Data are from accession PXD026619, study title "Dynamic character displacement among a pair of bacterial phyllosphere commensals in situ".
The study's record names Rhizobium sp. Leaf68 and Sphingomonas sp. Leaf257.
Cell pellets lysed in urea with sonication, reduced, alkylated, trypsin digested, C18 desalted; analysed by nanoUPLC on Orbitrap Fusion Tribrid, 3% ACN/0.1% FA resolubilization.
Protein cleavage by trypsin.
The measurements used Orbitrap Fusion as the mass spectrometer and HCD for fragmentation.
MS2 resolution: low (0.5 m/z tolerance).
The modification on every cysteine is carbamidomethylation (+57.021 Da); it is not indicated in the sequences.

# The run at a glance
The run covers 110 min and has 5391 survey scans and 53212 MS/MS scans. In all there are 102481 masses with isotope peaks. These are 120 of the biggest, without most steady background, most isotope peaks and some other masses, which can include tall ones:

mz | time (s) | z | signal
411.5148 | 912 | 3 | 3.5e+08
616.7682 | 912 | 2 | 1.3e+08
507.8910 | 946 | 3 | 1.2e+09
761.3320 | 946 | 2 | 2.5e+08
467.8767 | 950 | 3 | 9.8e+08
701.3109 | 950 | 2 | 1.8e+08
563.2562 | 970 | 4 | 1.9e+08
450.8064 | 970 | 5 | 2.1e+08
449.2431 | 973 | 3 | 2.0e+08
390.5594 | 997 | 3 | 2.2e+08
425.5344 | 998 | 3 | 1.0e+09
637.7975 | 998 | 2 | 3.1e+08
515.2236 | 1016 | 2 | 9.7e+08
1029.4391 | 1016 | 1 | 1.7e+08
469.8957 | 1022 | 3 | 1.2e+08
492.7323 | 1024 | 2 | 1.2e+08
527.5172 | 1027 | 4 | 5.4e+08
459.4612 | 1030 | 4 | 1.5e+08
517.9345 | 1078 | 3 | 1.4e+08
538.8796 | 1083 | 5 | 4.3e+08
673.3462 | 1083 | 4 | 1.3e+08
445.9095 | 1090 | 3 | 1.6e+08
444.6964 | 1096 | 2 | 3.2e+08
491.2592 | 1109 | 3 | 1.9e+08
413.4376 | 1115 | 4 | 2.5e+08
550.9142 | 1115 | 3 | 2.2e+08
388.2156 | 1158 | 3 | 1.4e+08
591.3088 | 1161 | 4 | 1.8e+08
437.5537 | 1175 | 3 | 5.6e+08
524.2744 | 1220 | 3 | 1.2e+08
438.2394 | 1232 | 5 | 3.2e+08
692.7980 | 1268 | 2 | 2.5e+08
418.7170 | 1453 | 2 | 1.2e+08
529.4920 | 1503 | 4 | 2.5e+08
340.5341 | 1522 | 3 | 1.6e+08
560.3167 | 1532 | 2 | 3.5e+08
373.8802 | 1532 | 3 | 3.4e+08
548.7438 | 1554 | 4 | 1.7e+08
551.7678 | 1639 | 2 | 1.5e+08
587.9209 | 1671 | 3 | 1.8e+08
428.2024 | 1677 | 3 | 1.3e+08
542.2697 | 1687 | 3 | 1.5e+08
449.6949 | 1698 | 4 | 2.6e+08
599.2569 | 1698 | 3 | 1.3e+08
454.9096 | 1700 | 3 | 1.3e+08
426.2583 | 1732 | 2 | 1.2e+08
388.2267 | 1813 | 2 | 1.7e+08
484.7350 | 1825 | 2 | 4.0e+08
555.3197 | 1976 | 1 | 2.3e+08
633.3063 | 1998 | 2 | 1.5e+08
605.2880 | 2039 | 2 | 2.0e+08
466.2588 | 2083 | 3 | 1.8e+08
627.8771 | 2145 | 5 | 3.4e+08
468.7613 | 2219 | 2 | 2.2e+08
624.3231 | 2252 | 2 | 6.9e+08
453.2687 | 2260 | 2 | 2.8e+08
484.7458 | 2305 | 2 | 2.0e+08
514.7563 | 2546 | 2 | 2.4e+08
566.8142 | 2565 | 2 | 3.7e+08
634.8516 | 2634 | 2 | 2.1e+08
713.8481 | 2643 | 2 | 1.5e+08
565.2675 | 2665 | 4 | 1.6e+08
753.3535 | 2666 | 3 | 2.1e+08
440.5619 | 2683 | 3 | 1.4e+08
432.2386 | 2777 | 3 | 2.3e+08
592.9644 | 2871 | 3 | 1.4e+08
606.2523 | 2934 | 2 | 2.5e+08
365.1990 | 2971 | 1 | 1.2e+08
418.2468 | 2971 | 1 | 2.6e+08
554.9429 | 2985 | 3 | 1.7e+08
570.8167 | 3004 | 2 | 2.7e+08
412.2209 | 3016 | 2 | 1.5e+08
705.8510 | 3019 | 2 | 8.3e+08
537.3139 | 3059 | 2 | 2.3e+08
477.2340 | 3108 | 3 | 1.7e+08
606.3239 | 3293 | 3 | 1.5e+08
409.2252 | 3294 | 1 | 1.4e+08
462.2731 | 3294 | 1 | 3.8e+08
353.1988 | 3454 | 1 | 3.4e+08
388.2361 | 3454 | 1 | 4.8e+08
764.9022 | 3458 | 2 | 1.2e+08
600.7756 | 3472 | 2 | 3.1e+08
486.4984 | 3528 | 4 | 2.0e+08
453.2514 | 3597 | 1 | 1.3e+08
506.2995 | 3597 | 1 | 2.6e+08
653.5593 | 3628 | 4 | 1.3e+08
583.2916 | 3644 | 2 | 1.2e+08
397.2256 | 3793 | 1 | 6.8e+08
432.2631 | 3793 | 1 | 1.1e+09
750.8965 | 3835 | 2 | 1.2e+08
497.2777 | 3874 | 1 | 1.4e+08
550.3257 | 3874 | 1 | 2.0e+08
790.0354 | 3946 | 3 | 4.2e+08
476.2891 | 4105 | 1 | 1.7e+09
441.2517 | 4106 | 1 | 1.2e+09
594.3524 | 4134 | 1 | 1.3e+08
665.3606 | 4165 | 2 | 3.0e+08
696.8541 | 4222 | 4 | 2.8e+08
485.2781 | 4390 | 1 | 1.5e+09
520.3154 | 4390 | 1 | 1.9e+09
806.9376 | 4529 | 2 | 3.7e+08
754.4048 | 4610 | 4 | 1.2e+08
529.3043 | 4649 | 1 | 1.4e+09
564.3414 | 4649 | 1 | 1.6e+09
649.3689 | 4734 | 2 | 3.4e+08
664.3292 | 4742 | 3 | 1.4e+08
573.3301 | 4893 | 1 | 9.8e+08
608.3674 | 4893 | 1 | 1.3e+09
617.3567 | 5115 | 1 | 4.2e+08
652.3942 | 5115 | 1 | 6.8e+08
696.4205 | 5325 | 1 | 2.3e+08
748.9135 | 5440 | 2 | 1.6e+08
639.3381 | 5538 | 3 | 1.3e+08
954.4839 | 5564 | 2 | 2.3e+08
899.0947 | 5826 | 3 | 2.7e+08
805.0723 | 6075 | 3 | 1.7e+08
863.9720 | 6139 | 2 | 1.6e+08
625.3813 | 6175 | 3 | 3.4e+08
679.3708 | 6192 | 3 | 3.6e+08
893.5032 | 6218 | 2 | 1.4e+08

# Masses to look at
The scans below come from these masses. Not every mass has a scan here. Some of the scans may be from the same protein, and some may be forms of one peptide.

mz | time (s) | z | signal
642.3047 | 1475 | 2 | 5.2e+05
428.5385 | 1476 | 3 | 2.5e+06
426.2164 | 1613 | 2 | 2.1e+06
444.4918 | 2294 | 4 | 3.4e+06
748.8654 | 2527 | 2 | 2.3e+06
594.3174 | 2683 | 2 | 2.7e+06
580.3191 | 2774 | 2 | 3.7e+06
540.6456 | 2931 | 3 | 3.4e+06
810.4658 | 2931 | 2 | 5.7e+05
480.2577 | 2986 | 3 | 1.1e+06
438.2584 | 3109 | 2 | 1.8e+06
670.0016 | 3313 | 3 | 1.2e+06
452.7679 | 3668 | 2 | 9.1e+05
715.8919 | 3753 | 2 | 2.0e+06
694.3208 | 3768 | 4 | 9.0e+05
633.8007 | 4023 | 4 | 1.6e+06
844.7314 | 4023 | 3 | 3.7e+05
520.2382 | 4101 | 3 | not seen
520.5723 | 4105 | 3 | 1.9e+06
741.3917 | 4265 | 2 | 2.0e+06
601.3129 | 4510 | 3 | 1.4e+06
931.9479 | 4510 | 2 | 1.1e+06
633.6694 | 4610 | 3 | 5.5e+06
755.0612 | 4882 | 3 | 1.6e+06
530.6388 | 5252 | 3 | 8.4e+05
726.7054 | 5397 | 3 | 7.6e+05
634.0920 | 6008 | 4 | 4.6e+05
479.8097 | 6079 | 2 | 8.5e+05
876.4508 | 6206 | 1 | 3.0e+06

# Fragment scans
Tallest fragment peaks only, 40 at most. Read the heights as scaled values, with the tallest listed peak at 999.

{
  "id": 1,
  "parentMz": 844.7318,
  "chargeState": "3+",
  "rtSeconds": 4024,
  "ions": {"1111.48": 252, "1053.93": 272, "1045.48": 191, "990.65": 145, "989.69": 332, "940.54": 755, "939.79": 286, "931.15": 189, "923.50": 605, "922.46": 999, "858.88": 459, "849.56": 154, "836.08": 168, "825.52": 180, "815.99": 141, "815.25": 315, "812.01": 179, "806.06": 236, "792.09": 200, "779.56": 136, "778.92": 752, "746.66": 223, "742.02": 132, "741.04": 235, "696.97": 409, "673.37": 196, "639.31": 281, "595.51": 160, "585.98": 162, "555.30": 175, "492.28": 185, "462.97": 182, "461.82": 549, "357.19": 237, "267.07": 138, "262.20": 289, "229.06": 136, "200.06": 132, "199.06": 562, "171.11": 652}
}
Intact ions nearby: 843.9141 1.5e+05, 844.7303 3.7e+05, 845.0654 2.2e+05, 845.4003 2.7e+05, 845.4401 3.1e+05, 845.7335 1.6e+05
Best match: VVIDQVYSHTSDEHPWFTESR
Certainty: 0.99
Protein: Alpha-glucosidase (SB4_02625, A0A147J2A4, Sphingomonas sanguinis)
Fragment ions: 922.46 y7+, 778.92 y19+++, 171.11 a2+, 923.50 y7+ M+1, 199.06 b2+, 461.82 y7++, 989.69 y16++, 815.25 y13++, 262.20 y2+, 939.79 y15++, 639.31 y5+, 1053.93 y17++, 1111.48 y18++, 806.06 b14++ or y13-H2O++, 741.04 y18+++, 746.66 y12++, 931.15 y15-H2O++, 492.28 y4+, 825.52 y6+, 812.01 y20+++, 555.30 b5+, 849.56 y14-H2O++

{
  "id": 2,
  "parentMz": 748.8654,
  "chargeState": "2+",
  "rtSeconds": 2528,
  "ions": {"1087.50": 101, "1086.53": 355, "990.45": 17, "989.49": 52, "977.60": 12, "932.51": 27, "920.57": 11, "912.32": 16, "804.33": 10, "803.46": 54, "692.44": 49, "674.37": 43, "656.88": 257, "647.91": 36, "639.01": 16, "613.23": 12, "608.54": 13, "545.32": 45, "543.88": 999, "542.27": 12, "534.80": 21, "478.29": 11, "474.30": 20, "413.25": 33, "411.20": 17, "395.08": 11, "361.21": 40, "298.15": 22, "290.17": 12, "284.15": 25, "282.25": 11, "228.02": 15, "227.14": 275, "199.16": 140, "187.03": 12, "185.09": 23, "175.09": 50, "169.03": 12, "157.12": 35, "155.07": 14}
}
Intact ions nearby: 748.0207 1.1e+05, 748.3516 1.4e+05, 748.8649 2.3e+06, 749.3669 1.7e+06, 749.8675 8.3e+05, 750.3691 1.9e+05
Best match: LAPEPGEEEALADR
Certainty: 0.99
Protein: a variant or close relative of DNA repair protein RecN (recN, A0A7Y7QVC6, Sphingomonas sanguinis)
Fragment ions: 543.88 y10++, 1086.53 y10+, 656.88 y12++, 1087.50 y10+ M+1, 803.46 y7+, 989.49 y9+, 175.09 y1+, 692.44 y13++, 545.32 y5+, 674.37 y6+, 361.21 y3+, 647.91 y12-H2O++, 932.51 y8+, 185.09 b2+, 534.80 y10-H2O++, 474.30 y4+, 990.45 y9+ M+1, 411.20 b4+, 290.17 y2+, 282.25 b3+, 804.33 y7+ M+1

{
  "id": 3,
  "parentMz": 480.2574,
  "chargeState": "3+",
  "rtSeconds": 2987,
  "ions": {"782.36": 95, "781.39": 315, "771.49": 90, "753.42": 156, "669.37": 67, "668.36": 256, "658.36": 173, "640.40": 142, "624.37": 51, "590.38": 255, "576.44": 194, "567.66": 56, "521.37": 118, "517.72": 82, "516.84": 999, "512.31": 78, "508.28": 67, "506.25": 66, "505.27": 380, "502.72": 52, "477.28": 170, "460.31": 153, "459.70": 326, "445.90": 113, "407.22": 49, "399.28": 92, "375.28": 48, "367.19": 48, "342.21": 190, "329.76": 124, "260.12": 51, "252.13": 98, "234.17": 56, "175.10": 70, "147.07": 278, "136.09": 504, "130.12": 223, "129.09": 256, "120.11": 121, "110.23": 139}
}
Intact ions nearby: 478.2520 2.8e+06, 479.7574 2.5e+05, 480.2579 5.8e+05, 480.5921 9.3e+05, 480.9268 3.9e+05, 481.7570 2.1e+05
Best match: RGQYYLHNFLK
Certainty: 0.99
Protein: Alpha-glucosidase (SB4_02625, A0A147J2A4, Sphingomonas sanguinis)
Fragment ions: 516.84 b8++, 136.09 imm(Y), 505.27 b4+, 459.70 b7++, 781.39 b6+, 147.07 y1+, 668.36 b5+, 129.09 a1+ or y1-H2O+, 590.38 b9++, 342.21 b3+, 658.36 y5+, 477.28 a4+, 110.23 imm(H), 329.76 y5++, 120.11 imm(F), 521.37 y4+, 782.36 b6+ M+1, 771.49 y6+, 669.37 b5+ M+1, 506.25 b4+ M+1, 260.12 y2+, 407.22 y3+

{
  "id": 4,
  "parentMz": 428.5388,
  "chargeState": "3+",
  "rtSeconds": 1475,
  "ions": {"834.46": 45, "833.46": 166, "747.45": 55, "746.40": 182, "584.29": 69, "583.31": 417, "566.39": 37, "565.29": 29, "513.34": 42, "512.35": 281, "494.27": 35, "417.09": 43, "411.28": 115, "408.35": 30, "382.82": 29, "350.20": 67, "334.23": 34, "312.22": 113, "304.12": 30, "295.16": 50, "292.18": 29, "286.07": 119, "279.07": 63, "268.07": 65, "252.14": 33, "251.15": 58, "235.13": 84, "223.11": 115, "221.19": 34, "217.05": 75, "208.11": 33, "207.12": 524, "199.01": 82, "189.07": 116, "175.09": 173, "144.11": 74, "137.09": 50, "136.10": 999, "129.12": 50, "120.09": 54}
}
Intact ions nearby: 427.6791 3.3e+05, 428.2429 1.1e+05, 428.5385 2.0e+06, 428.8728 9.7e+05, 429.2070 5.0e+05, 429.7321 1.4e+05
Best match: AYDTSYATVHR
Certainty: 0.99
Protein: Cysteine desulfurase (NS319_14070, A0A147HU35, Sphingomonas sanguinis)
Fragment ions: 136.10 imm(Y), 207.12 a2+, 583.31 y5+, 512.35 y4+, 746.40 y6+, 175.09 y1+, 833.46 y7+, 411.28 y3+, 312.22 y2+, 235.13 b2+, 584.29 y5+ M+1, 350.20 b3+, 747.45 y6+ M+1, 295.16 y2-NH3+, 834.46 y7+ M+1, 513.34 y4+ M+1, 494.27 y4-H2O+, 292.18 y5++

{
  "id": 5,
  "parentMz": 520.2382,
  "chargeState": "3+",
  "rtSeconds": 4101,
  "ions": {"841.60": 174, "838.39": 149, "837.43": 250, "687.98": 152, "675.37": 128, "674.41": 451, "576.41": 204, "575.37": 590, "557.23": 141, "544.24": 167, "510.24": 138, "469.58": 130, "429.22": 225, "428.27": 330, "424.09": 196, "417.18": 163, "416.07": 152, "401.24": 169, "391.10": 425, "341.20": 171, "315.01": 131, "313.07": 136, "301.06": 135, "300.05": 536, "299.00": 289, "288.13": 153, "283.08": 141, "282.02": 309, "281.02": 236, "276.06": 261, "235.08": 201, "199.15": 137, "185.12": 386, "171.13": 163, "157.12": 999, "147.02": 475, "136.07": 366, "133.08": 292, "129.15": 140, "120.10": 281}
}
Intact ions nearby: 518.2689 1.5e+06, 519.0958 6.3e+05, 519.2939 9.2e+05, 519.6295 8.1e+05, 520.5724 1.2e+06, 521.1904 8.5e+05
Best match: ALDCDFYVFSGHK
Certainty: 0.99
Protein: Cysteine desulfurase (NS319_14070, A0A147HU35, Sphingomonas sanguinis)
Fragment ions: 157.12 a2+, 575.37 y5+, 300.05 b3+, 147.02 y1+, 674.41 y6+, 185.12 b2+, 136.07 imm(Y), 428.27 y4+, 120.10 imm(F), 837.43 y7+, 576.41 y5+ M+1, 341.20 y3+, 171.13 y3++, 288.13 y5++ or b5++, 687.98 y11++, 838.39 y7+ M+1, 129.15 y1-H2O+, 675.37 y6+ M+1

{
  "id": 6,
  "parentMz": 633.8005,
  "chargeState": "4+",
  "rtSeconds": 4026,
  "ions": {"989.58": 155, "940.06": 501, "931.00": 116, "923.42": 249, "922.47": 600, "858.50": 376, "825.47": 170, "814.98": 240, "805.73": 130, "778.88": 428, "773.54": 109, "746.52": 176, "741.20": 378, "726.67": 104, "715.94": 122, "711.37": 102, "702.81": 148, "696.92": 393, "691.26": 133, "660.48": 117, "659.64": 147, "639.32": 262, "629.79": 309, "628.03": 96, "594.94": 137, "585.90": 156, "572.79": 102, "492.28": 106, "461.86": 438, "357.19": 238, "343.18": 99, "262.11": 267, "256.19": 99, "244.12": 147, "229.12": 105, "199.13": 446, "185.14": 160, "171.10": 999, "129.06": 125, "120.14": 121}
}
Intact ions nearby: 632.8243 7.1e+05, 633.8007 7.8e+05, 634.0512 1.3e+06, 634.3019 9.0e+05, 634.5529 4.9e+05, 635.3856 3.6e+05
The same neutral mass as scan 1, at another charge and at about the same time. Shared peaks include that scan's y7+, y7++, y12++, y13++, y15++, y16++, y18+++ and y19+++.
Best match: VVIDQVYSHTSDEHPWFTESR
Certainty: 0.99
Protein: Alpha-glucosidase (SB4_02625, A0A147J2A4, Sphingomonas sanguinis)
Fragment ions: 171.10 a2+, 922.47 y7+, 940.06 y15++, 199.13 b2+, 461.86 y7++, 778.88 y19+++, 741.20 y18+++, 858.50 y14++, 262.11 y2+, 639.32 y5+, 923.42 y7+ M+1, 814.98 y13++, 746.52 y12++, 825.47 y6+, 989.58 y16++, 702.81 y17+++, 244.12 y2-H2O+, 594.94 y9++, 120.14 imm(F), 931.00 y15-H2O++, 492.28 y4+, 572.79 y14+++

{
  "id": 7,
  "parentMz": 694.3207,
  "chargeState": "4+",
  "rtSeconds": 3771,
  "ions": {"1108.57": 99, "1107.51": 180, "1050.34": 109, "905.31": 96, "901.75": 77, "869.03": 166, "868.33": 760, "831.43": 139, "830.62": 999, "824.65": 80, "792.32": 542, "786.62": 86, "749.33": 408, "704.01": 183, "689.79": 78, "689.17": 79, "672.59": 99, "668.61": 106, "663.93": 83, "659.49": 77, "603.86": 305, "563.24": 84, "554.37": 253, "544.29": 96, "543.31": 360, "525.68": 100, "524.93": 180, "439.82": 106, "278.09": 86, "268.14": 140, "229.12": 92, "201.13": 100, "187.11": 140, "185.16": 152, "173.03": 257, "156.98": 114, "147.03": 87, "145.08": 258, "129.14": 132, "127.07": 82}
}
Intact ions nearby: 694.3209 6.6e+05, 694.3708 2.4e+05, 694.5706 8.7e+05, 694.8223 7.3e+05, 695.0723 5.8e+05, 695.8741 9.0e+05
Best match: ATLDEYGDRFTVAEVGGDEADREMK
Certainty: 0.99
Protein: Alpha-glucosidase (SB4_02625, A0A147J2A4, Sphingomonas sanguinis)
Fragment ions: 830.62 y22+++, 868.33 y23+++, 792.32 y21+++, 749.33 y6+, 603.86 y11++, 145.08 a2+, 173.03 b2+, 554.37 y10++, 704.01 y13++, 1107.51 y10+, 268.14 b3-H2O+, 129.14 y1-H2O+, 1050.34 y9+, 439.82 y7++, 668.61 y12++, 201.13 b4++, 525.68 y9++, 1108.57 y10+ M+1, 147.03 y1+, 278.09 y2+, 563.24 y4+, 689.79 prec-H2O++++, 659.49 y12-H2O++, 901.75 y24+++

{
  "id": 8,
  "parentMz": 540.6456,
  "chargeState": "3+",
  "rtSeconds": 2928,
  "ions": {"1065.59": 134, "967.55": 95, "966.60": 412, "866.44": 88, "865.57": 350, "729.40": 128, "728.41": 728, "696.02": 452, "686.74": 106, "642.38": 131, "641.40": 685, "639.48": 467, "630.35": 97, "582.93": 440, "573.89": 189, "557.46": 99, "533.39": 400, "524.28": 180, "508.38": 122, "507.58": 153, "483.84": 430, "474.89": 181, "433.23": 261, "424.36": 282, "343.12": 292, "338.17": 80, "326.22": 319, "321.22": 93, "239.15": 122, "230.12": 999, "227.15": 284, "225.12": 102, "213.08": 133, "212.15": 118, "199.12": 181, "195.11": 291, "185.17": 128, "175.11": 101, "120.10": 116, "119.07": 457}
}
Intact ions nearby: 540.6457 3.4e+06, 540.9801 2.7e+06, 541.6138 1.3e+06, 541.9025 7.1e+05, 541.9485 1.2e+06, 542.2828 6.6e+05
Best match: TQLLVVTHSPQVAAR
Certainty: 0.99
Protein: DNA repair protein RecN (recN, A0A7Y7QVC6, Sphingomonas sanguinis)
Fragment ions: 230.12 b2+, 728.41 y7+, 641.40 y6+, 639.48 y12++, 696.02 y13++, 582.93 y11++, 483.84 y9++, 966.60 y9+, 533.39 y10++, 865.57 y8+, 326.22 b3-NH3+, 343.12 b3+, 424.36 y8-H2O++, 433.23 y8++, 573.89 y11-H2O++, 474.89 y9-H2O++, 524.28 y10-H2O++, 1065.59 y10+, 213.08 b2-NH3+, 642.38 y6+ M+1, 729.40 y7+ M+1, 212.15 b2-H2O+, 175.11 y1+, 630.35 y12-H2O++, 967.55 y9+ M+1, 321.22 y6++, 866.44 y8+ M+1

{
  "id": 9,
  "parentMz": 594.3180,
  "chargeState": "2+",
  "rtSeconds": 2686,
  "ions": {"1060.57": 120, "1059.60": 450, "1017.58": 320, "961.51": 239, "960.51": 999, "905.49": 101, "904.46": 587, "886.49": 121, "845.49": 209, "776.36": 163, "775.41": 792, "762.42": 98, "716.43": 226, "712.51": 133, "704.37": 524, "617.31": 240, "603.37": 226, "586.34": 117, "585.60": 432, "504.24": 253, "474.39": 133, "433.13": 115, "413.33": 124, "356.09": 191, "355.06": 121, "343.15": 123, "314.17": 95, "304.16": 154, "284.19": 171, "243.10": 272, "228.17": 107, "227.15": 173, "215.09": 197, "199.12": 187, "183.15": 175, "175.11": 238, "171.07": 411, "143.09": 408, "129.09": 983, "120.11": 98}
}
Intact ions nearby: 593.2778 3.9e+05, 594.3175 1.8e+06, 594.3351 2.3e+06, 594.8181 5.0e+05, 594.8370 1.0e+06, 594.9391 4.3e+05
Best match: AVIEASLAEER
Certainty: 0.99
Protein: DNA repair protein RecN (recN, A0A7Y7QVC6, Sphingomonas sanguinis)
Fragment ions: 775.41 y7+, 904.46 y8+, 704.37 y6+, 585.60 prec-H2O++, 171.07 b2+, 143.09 a2+, 1017.58 y9+, 504.24 y4+, 617.31 y5+, 175.11 y1+, 284.19 b3+, 776.36 y7+ M+1, 304.16 y2+, 413.33 b4+, 886.49 y8-H2O+, 433.13 y3+, 905.49 y8+ M+1

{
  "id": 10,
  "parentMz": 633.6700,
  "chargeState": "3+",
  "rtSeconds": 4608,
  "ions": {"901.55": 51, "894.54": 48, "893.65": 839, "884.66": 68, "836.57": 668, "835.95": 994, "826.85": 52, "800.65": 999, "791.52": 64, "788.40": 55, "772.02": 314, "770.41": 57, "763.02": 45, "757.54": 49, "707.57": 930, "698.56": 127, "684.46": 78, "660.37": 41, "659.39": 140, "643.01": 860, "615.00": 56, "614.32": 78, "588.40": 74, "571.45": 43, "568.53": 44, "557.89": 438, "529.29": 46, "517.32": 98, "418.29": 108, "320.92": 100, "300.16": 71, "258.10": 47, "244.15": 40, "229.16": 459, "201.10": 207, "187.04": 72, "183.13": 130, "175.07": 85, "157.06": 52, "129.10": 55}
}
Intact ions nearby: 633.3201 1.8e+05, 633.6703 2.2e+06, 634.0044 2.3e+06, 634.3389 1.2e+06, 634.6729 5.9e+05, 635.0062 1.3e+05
Best match: LDAGEEGIGRLEAAVATAR
Certainty: 0.99
Protein: DNA repair protein RecN (recN, A0A7Y7QVC6, Sphingomonas sanguinis)
Fragment ions: 800.65 y16++, 835.95 y17++, 707.57 y14++, 643.01 y13++, 893.65 y18++, 229.16 b2+, 557.89 y11++, 772.02 y15++, 201.10 a2+, 659.39 y7+, 698.56 y14-H2O++, 418.29 y4+, 517.32 y5+, 175.07 y1+, 614.32 y12++, 588.40 y6+, 300.16 b3+, 791.52 y16-H2O++, 770.41 y8-H2O+, 788.40 y8+, 157.06 y1-H2O+, 901.55 y9+, 529.29 y10++, 763.02 y15-H2O++, 660.37 y7+ M+1

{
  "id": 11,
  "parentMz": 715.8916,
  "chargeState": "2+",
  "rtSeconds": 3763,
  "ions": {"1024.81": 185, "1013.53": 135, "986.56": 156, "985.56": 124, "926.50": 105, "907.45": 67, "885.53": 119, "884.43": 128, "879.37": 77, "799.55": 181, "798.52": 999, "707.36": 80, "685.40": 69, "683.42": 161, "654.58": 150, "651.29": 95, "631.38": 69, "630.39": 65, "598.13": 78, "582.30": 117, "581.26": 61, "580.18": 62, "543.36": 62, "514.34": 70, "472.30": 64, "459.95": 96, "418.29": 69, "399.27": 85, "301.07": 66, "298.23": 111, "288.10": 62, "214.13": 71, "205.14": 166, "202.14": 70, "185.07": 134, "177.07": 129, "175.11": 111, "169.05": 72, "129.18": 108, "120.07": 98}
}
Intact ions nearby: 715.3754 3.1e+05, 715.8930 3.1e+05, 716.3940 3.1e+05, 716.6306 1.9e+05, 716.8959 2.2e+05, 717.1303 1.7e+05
Best match: GFVNSQPASAALLR
Certainty: 0.99
Protein: DNA repair protein RecN (recN, A0A7Y7QVC6, Sphingomonas sanguinis)
Fragment ions: 798.52 y8+, 799.55 y8+ M+1, 205.14 b2+, 683.42 y7-H2O+, 1013.53 y10+, 177.07 a2+, 175.11 y1+, 926.50 y9+, 120.07 imm(F), 418.29 b4+, 630.39 y6+, 472.30 y4+, 288.10 y2+, 543.36 y5+

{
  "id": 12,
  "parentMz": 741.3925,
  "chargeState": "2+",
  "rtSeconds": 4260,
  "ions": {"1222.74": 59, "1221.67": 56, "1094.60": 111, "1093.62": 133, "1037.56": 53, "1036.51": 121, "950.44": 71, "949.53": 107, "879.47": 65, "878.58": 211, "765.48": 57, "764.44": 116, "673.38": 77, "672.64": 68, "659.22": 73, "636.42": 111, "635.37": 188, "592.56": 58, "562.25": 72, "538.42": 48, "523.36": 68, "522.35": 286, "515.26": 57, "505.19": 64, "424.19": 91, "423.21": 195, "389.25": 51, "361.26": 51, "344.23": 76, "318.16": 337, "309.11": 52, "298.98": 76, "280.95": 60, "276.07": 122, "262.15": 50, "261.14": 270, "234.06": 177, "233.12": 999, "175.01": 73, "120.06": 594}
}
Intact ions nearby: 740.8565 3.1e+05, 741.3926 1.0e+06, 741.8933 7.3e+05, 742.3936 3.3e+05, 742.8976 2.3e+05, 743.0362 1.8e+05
Best match: FIGAGSANEIVFTR
Certainty: 0.99
Protein: Cysteine desulfurase (NS319_14070, A0A147HU35, Sphingomonas sanguinis)
Fragment ions: 233.12 a2+, 318.16 b3+, 522.35 y4+, 261.14 b2+, 878.58 y7+, 423.21 y3+, 635.37 y5+, 1093.62 y10+, 276.07 y2+, 1036.51 y9+, 764.44 y6+, 1094.60 y10+ M+1, 949.53 y8+, 175.01 y1+, 950.44 y8+ M+1, 523.36 y4+ M+1, 879.47 y7+ M+1, 765.48 y6+ M+1, 515.26 b6-H2O+, 1221.67 y12+, 1037.56 y9+ M+1, 361.26 a4+, 389.25 b4+, 538.42 y10-H2O++

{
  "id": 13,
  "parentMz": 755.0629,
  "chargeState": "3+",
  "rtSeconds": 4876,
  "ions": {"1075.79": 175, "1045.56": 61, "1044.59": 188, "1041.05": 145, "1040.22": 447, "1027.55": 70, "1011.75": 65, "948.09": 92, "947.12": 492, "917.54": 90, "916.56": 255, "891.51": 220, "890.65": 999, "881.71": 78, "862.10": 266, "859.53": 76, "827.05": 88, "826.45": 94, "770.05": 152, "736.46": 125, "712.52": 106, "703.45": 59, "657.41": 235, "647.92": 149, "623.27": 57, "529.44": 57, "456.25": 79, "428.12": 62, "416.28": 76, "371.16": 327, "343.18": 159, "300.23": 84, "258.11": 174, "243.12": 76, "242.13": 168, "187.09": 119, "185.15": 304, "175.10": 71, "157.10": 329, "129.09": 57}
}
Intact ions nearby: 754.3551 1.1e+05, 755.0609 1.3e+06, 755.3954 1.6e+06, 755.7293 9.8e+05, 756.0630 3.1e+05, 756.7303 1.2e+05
Best match: IAGELGAIDEHLQGSDGALAGLR
Certainty: 0.99
Protein: DNA repair protein RecN (recN, A0A7Y7QVC6, Sphingomonas sanguinis)
Fragment ions: 890.65 y18++, 947.12 y19++, 1040.22 y21++, 157.10 a2+ or y1-H2O+, 371.16 b4+, 185.15 b2+, 862.10 y17++, 916.56 y10+, 657.41 y7+, 1044.59 y11+, 1075.79 y22++, 242.13 b3+, 343.18 a4+, 770.05 y15++, 647.92 y13++, 712.52 y14++, 826.45 y16++, 917.54 y10+ M+1, 456.25 a5+, 416.28 y4+, 859.53 y9+, 175.10 y1+, 1027.55 y11-NH3+, 1011.75 y20++, 1045.56 y11+ M+1, 529.44 y5+

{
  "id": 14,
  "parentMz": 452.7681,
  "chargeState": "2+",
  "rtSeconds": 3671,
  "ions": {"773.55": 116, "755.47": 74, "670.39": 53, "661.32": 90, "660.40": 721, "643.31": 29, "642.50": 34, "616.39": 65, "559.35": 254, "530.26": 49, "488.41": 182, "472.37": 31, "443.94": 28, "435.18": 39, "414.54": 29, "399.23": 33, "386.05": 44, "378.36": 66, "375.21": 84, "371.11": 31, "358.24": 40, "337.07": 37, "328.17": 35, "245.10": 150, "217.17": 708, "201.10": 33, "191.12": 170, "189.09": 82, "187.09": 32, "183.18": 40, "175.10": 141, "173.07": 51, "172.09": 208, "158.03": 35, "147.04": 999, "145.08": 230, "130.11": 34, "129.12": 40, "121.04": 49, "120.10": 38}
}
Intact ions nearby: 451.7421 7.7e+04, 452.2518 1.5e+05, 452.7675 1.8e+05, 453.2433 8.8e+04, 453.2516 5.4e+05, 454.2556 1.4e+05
Best match: MLTALSIR
Certainty: 0.99
Protein: DNA repair protein RecN (recN, A0A7Y7QVC6, Sphingomonas sanguinis)
Fragment ions: 660.40 y6+, 217.17 a2+, 559.35 y5+, 488.41 y4+, 245.10 b2+, 175.10 y1+, 773.55 y7+, 661.32 y6+ M+1, 375.21 y3+, 755.47 y7-H2O+, 530.26 b5+, 358.24 y3-NH3+, 158.03 y1-NH3+, 328.17 b3-H2O+, 399.23 b4-H2O+, 443.94 prec-H2O++

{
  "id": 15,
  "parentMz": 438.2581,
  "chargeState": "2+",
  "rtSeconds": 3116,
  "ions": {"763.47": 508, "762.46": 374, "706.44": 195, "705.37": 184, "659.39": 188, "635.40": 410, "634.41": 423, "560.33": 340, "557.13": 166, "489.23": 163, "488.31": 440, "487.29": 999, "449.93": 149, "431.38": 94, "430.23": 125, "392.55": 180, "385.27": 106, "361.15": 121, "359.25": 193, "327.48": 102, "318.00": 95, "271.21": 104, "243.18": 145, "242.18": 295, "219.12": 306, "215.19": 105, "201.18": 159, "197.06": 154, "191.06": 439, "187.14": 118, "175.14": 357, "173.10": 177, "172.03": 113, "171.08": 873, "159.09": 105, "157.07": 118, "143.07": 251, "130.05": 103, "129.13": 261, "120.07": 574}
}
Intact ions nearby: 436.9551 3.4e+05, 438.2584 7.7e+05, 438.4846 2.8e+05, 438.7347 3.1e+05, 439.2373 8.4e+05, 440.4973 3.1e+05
Best match: LGAFGAAIR
Certainty: 0.98
Protein: Alpha-glucosidase (SB4_02625, A0A147J2A4, Sphingomonas sanguinis)
Fragment ions: 487.29 y5+, 171.08 b2+, 120.07 imm(F), 488.31 y5+ M+1, 634.41 y6+, 762.46 y8+, 175.14 y1+, 242.18 b3+, 143.07 a2+, 359.25 y3+, 705.37 y7+, 430.23 y4+, 157.07 y1-H2O+, 271.21 y2-NH3+

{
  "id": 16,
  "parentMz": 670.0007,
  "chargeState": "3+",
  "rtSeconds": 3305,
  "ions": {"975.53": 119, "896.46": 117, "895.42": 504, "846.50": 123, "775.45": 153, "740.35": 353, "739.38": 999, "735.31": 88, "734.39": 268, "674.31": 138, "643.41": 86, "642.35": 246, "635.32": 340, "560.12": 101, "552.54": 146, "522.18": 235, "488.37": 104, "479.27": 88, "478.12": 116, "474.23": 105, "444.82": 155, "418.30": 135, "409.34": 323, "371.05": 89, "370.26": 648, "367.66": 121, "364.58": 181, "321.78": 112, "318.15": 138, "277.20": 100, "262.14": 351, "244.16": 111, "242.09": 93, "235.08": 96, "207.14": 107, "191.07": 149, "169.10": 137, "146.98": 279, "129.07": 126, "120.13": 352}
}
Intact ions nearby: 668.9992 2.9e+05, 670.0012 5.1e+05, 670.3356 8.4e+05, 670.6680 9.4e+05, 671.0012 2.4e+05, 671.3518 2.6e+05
Best match: HGAGQAIVTASFEPPAPDSR
Certainty: 0.90
Protein: DNA repair protein RecN (recN, A0A7Y7QVC6, Sphingomonas sanguinis)
Fragment ions: 739.38 y7+, 370.26 y7++, 740.35 y7+ M+1, 120.13 imm(F), 262.14 y2+, 635.32 b7+ or b13++, 734.39 b8+, 642.35 y6+, 522.18 b6+, 444.82 b10-H2O++, 318.15 b7++, 418.30 b9++, 367.66 b8++, 975.53 b11-H2O+, 321.78 y6++, 244.16 y2-H2O+, 474.23 y4+, 488.37 b11-H2O++, 735.31 b8+ M+1, 643.41 y6+ M+1

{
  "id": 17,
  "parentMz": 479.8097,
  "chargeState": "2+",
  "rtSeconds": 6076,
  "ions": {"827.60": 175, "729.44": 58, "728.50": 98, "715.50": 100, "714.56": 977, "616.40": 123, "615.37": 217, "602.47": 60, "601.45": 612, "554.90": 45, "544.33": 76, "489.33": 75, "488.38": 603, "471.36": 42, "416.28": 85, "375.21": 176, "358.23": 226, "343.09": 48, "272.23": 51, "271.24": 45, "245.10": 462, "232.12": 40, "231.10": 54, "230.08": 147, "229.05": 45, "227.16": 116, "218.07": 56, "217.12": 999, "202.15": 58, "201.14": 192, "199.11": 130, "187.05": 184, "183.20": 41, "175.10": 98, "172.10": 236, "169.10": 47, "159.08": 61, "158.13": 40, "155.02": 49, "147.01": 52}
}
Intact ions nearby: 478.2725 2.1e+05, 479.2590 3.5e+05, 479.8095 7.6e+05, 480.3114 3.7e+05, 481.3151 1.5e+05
Best match: MLLLLSLR
Certainty: 0.99
Protein: Alpha-glucosidase (SB4_02625, A0A147J2A4, Sphingomonas sanguinis)
Fragment ions: 217.12 a2+, 714.56 y6+, 601.45 y5+, 488.38 y4+, 245.10 b2+, 358.23 b3+, 375.21 y3+, 827.60 y7+, 227.16 b2-H2O+, 715.50 y6+ M+1, 175.10 y1+, 489.33 y4+ M+1, 602.47 y5+ M+1, 271.24 y2-NH3+, 158.13 y1-NH3+

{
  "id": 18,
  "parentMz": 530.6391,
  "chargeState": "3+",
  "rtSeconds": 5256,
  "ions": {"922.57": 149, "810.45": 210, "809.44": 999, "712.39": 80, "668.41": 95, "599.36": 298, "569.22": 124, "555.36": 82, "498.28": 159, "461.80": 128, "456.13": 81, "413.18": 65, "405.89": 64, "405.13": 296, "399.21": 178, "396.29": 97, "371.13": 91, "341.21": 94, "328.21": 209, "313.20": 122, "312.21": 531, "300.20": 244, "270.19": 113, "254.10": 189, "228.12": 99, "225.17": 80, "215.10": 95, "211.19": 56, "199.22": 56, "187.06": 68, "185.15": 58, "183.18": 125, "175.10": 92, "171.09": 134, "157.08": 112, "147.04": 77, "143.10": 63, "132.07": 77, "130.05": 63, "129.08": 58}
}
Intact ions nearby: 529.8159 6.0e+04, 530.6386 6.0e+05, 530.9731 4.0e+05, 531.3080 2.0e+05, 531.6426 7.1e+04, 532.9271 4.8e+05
Best match: LGVAIDVLPLTADHR
Certainty: 0.99
Protein: Cysteine desulfurase (NS319_14070, A0A147HU35, Sphingomonas sanguinis)
Fragment ions: 809.44 y7+, 312.21 y2+, 599.36 y5+, 405.13 y7++, 300.20 y5++, 810.45 y7+ M+1, 498.28 y4+, 922.57 y8+, 171.09 b2+, 461.80 y8++, 569.22 b6+ or y10++, 270.19 b3+, 157.08 y1-H2O+ or y2++, 396.29 y7-H2O++, 668.41 b7+, 341.21 b4+, 175.10 y1+, 712.39 y6+, 143.10 a2+

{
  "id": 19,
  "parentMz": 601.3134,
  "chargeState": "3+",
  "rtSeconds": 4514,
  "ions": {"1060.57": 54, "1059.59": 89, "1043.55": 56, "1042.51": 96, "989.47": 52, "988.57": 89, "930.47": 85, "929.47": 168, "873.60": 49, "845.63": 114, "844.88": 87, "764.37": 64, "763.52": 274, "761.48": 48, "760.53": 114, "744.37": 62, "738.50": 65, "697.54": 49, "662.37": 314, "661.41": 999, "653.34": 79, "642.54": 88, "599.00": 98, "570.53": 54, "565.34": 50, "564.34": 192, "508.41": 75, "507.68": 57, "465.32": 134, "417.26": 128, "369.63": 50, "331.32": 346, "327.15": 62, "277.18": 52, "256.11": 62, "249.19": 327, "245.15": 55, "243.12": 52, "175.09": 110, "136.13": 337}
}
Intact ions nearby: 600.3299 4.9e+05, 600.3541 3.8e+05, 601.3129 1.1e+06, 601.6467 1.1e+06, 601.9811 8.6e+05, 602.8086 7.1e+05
Best match: LYNQSHADIVPFLER
Certainty: 0.99
Protein: Alpha-glucosidase (SB4_02625, A0A147J2A4, Sphingomonas sanguinis)
Fragment ions: 661.41 y5+, 331.32 y5++, 136.13 imm(Y), 249.19 a2+, 662.37 y5+ M+1, 763.52 y13++, 564.34 y4+, 929.47 b8+, 465.32 b8++, 417.26 y3+, 760.53 y6+, 175.09 y1+, 599.00 y10++, 1042.51 b9+, 1059.59 y9+, 988.57 y8+, 642.54 y11++, 844.88 y14++, 930.47 b8+ M+1, 1043.55 b9+ M+1, 1060.57 y9+ M+1, 989.47 y8+ M+1, 277.18 b2+, 565.34 y4+ M+1, 697.54 y12-H2O++, 873.60 y7+, 761.48 y6+ M+1

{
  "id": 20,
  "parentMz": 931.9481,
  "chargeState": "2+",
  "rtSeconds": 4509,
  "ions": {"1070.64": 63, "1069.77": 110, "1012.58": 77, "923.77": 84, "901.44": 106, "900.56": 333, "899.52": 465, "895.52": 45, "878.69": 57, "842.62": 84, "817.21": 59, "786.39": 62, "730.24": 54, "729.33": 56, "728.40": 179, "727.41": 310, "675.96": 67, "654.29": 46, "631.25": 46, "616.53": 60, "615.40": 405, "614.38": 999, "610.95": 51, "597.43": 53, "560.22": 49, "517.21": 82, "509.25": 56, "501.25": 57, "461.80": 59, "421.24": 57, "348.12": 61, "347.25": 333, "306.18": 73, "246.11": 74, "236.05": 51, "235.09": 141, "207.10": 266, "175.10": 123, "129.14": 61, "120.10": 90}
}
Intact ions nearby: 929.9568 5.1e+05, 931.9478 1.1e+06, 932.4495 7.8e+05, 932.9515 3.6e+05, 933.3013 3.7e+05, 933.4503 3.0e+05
Best match: SFADSNGDGIGDLPGITAR
Certainty: 0.99
Protein: Alpha-glucosidase (SB4_02625, A0A147J2A4, Sphingomonas sanguinis)
Fragment ions: 614.38 y6+, 899.52 y9+, 615.40 y6+ M+1, 900.56 y9+ M+1, 347.25 y3+, 727.41 y7+, 207.10 a2+, 728.40 y7+ M+1, 235.09 b2+, 175.10 y1+, 1069.77 y11+, 120.10 imm(F), 842.62 y8+, 923.77 prec-NH3++, 517.21 y5+, 1012.58 y10+, 246.11 y2+, 306.18 b3+, 1070.64 y11+ M+1, 421.24 b4+, 597.43 y6-NH3+

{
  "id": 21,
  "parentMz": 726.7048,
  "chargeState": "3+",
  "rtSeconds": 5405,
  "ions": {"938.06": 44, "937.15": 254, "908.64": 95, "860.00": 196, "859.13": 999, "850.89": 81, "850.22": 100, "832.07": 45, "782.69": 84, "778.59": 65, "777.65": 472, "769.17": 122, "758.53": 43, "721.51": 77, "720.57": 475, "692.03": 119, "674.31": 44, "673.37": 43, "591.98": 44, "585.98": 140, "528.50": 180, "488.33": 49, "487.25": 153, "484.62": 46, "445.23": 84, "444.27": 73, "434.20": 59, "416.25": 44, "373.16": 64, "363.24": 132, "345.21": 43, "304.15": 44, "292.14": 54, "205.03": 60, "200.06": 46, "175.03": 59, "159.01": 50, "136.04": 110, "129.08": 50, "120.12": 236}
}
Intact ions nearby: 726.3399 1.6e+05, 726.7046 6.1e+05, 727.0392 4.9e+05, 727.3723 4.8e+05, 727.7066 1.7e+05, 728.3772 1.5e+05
Best match: ASFGVYNGPDDVAALVDGVRR
Certainty: 0.99
Protein: Cysteine desulfurase (NS319_14070, A0A147HU35, Sphingomonas sanguinis)
Fragment ions: 859.13 y16++, 720.57 y14++, 777.65 y15++, 937.15 y18++, 120.12 imm(F), 528.50 y10++, 487.25 y4+, 585.98 y11++, 363.24 b4+, 692.03 y13++, 136.04 imm(Y), 850.22 y16-H2O++ or y16-NH3++, 908.64 y17++, 444.27 b5-H2O+, 175.03 y1+, 159.01 b2+, 488.33 y4+ M+1, 345.21 b4-H2O+

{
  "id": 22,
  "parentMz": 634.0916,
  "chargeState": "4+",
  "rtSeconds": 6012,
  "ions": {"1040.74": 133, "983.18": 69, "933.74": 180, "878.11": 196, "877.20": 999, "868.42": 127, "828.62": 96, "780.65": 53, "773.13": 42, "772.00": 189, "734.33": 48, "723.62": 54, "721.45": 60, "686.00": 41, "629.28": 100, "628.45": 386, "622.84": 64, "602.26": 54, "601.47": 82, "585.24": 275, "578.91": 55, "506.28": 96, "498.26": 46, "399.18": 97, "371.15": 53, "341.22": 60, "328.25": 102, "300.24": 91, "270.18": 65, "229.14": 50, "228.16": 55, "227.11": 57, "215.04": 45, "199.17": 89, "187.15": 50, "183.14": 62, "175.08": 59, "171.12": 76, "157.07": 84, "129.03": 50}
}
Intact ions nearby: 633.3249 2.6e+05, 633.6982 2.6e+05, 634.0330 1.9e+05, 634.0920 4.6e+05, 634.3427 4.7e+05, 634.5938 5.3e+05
Relative to scan 18, the neutral mass is about 943.44 Da heavier. Recurring here: that scan's b2+, b3+, b4+ and y1+. Moved by the same mass, divided by the ion's charge: scan 18's y5++ to 772.00 (y13++ here), y7++ to 877.20 (y15++ here), y8++ to 933.74 (y16++ here).
Best match: LGVAIDVLPLTADHRIDLDAMER
Certainty: 0.99
Protein: Cysteine desulfurase (NS319_14070, A0A147HU35, Sphingomonas sanguinis)
Fragment ions: 877.20 y15++, 628.45 y10++, 585.24 y15+++, 772.00 y13++, 933.74 y16++, 1040.74 y18++, 868.42 y15-NH3++ or y15-H2O++, 828.62 y14++, 506.28 y4+, 157.07 y1-H2O+, 171.12 b2+, 983.18 y17++, 270.18 b3+, 341.22 b4+, 721.45 y12++, 175.08 y1+, 734.33 y6+, 686.00 y11++

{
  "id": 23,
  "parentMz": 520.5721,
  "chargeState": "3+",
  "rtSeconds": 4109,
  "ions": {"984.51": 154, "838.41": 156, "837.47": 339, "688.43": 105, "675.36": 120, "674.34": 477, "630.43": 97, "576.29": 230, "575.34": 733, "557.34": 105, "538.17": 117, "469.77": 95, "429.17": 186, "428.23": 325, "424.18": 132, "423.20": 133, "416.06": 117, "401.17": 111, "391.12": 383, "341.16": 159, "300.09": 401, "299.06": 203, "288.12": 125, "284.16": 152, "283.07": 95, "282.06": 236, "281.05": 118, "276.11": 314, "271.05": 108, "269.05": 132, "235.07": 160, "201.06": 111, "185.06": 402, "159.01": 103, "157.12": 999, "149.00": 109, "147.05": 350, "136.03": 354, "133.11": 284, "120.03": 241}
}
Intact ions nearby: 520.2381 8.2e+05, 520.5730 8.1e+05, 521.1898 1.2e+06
Best match: ALDCDFYVFSGHK as its M+1 isotope
Certainty: 0.99
Protein: Cysteine desulfurase (NS319_14070, A0A147HU35, Sphingomonas sanguinis)
Fragment ions: 157.12 a2+, 575.34 y5+, 674.34 y6+, 185.06 b2+, 300.09 b3+, 136.03 imm(Y), 147.05 y1+, 837.47 y7+, 428.23 y4+, 120.03 imm(F), 282.06 b3-H2O+, 576.29 y5+ M+1, 341.16 y3+, 838.41 y7+ M+1, 984.51 y8+ or b8+, 284.16 y2+, 288.12 y5++ or b5++, 675.36 y6+ M+1, 630.43 y10++

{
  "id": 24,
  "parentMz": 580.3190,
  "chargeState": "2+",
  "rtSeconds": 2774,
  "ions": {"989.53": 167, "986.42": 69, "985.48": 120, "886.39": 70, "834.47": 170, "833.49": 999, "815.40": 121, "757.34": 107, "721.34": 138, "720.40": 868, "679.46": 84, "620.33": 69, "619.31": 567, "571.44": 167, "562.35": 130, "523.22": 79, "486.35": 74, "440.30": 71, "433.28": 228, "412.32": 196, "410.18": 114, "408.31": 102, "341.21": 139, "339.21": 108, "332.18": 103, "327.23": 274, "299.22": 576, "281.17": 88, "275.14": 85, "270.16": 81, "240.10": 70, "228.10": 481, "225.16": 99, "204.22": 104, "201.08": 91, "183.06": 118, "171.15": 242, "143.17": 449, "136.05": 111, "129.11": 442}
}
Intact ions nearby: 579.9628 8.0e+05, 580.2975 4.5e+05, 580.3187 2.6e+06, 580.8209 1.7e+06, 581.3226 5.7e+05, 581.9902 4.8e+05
Best match: GLGVLTGETGAGK
Certainty: 0.99
Protein: DNA repair protein RecN (recN, A0A7Y7QVC6, Sphingomonas sanguinis)
Fragment ions: 833.49 y9+, 720.40 y8+, 299.22 a4+, 619.31 y7+, 228.10 b3+, 143.17 a2+, 129.11 y1-H2O+, 327.23 b4+, 171.15 b2+, 433.28 y5+, 412.32 a5+, 834.47 y9+ M+1, 571.44 prec-H2O++, 989.53 y11+, 721.34 y8+ M+1, 562.35 y6+, 815.40 y9-H2O+, 204.22 y2+, 332.18 y4+, 408.31 y9-H2O++, 275.14 y3+, 523.22 b6-H2O+, 486.35 y11-H2O++, 440.30 b5+, 620.33 y7+ M+1

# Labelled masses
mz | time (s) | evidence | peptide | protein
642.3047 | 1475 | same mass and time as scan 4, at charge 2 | AYDTSYATVHR | Cysteine desulfurase (A0A147HU35)
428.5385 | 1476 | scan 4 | AYDTSYATVHR | Cysteine desulfurase (A0A147HU35)
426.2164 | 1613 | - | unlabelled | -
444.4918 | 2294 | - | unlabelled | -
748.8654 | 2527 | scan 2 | LAPEPGEEEALADR | a variant or close relative of recN
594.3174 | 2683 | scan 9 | AVIEASLAEER | recN
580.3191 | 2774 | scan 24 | GLGVLTGETGAGK | recN
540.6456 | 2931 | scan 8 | TQLLVVTHSPQVAAR | recN
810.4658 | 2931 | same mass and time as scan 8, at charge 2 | TQLLVVTHSPQVAAR | recN
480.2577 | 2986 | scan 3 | RGQYYLHNFLK | Alpha-glucosidase (A0A147J2A4)
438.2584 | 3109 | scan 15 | LGAFGAAIR | Alpha-glucosidase (A0A147J2A4)
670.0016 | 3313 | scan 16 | HGAGQAIVTASFEPPAPDSR | recN
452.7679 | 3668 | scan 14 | MLTALSIR | recN
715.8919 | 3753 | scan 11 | GFVNSQPASAALLR | recN
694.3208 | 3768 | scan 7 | ATLDEYGDRFTVAEVGGDEADREMK | Alpha-glucosidase (A0A147J2A4)
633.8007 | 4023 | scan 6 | VVIDQVYSHTSDEHPWFTESR | Alpha-glucosidase (A0A147J2A4)
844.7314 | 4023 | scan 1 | VVIDQVYSHTSDEHPWFTESR | Alpha-glucosidase (A0A147J2A4)
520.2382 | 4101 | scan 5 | ALDCDFYVFSGHK | Cysteine desulfurase (A0A147HU35)
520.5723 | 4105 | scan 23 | ALDCDFYVFSGHK as its M+1 isotope | Cysteine desulfurase (A0A147HU35)
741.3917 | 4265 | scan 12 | FIGAGSANEIVFTR | Cysteine desulfurase (A0A147HU35)
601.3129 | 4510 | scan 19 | LYNQSHADIVPFLER | Alpha-glucosidase (A0A147J2A4)
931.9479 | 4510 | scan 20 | SFADSNGDGIGDLPGITAR | Alpha-glucosidase (A0A147J2A4)
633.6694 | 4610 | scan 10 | LDAGEEGIGRLEAAVATAR | recN
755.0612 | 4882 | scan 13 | IAGELGAIDEHLQGSDGALAGLR | recN
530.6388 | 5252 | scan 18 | LGVAIDVLPLTADHR | Cysteine desulfurase (A0A147HU35)
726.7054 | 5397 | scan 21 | ASFGVYNGPDDVAALVDGVRR | Cysteine desulfurase (A0A147HU35)
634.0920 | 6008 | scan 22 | LGVAIDVLPLTADHRIDLDAMER | Cysteine desulfurase (A0A147HU35)
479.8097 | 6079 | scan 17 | MLLLLSLR | Alpha-glucosidase (A0A147J2A4)
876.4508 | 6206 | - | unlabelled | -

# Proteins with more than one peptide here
- Scans 1, 3, 6, 7, 15, 17, 19 and 20: 7 peptides of Alpha-glucosidase (SB4_02625, A0A147J2A4, Sphingomonas sanguinis). These scans cover residues 25-43, 102-122, 163-173, 241-255, 258-282, 356-363 and 525-533 of its 537 residues.
- Scans 2, 8, 9, 10, 11, 13, 14, 16 and 24: 9 peptides of DNA repair protein RecN (recN, A0A7Y7QVC6, Sphingomonas sanguinis) or of its close relatives.
- Scans 4, 5, 12, 18, 21, 22 and 23: 6 peptides of Cysteine desulfurase (NS319_14070, A0A147HU35, Sphingomonas sanguinis). These scans cover residues 42-52, 75-88, 133-155, 210-222 and 375-395 of its 401 residues.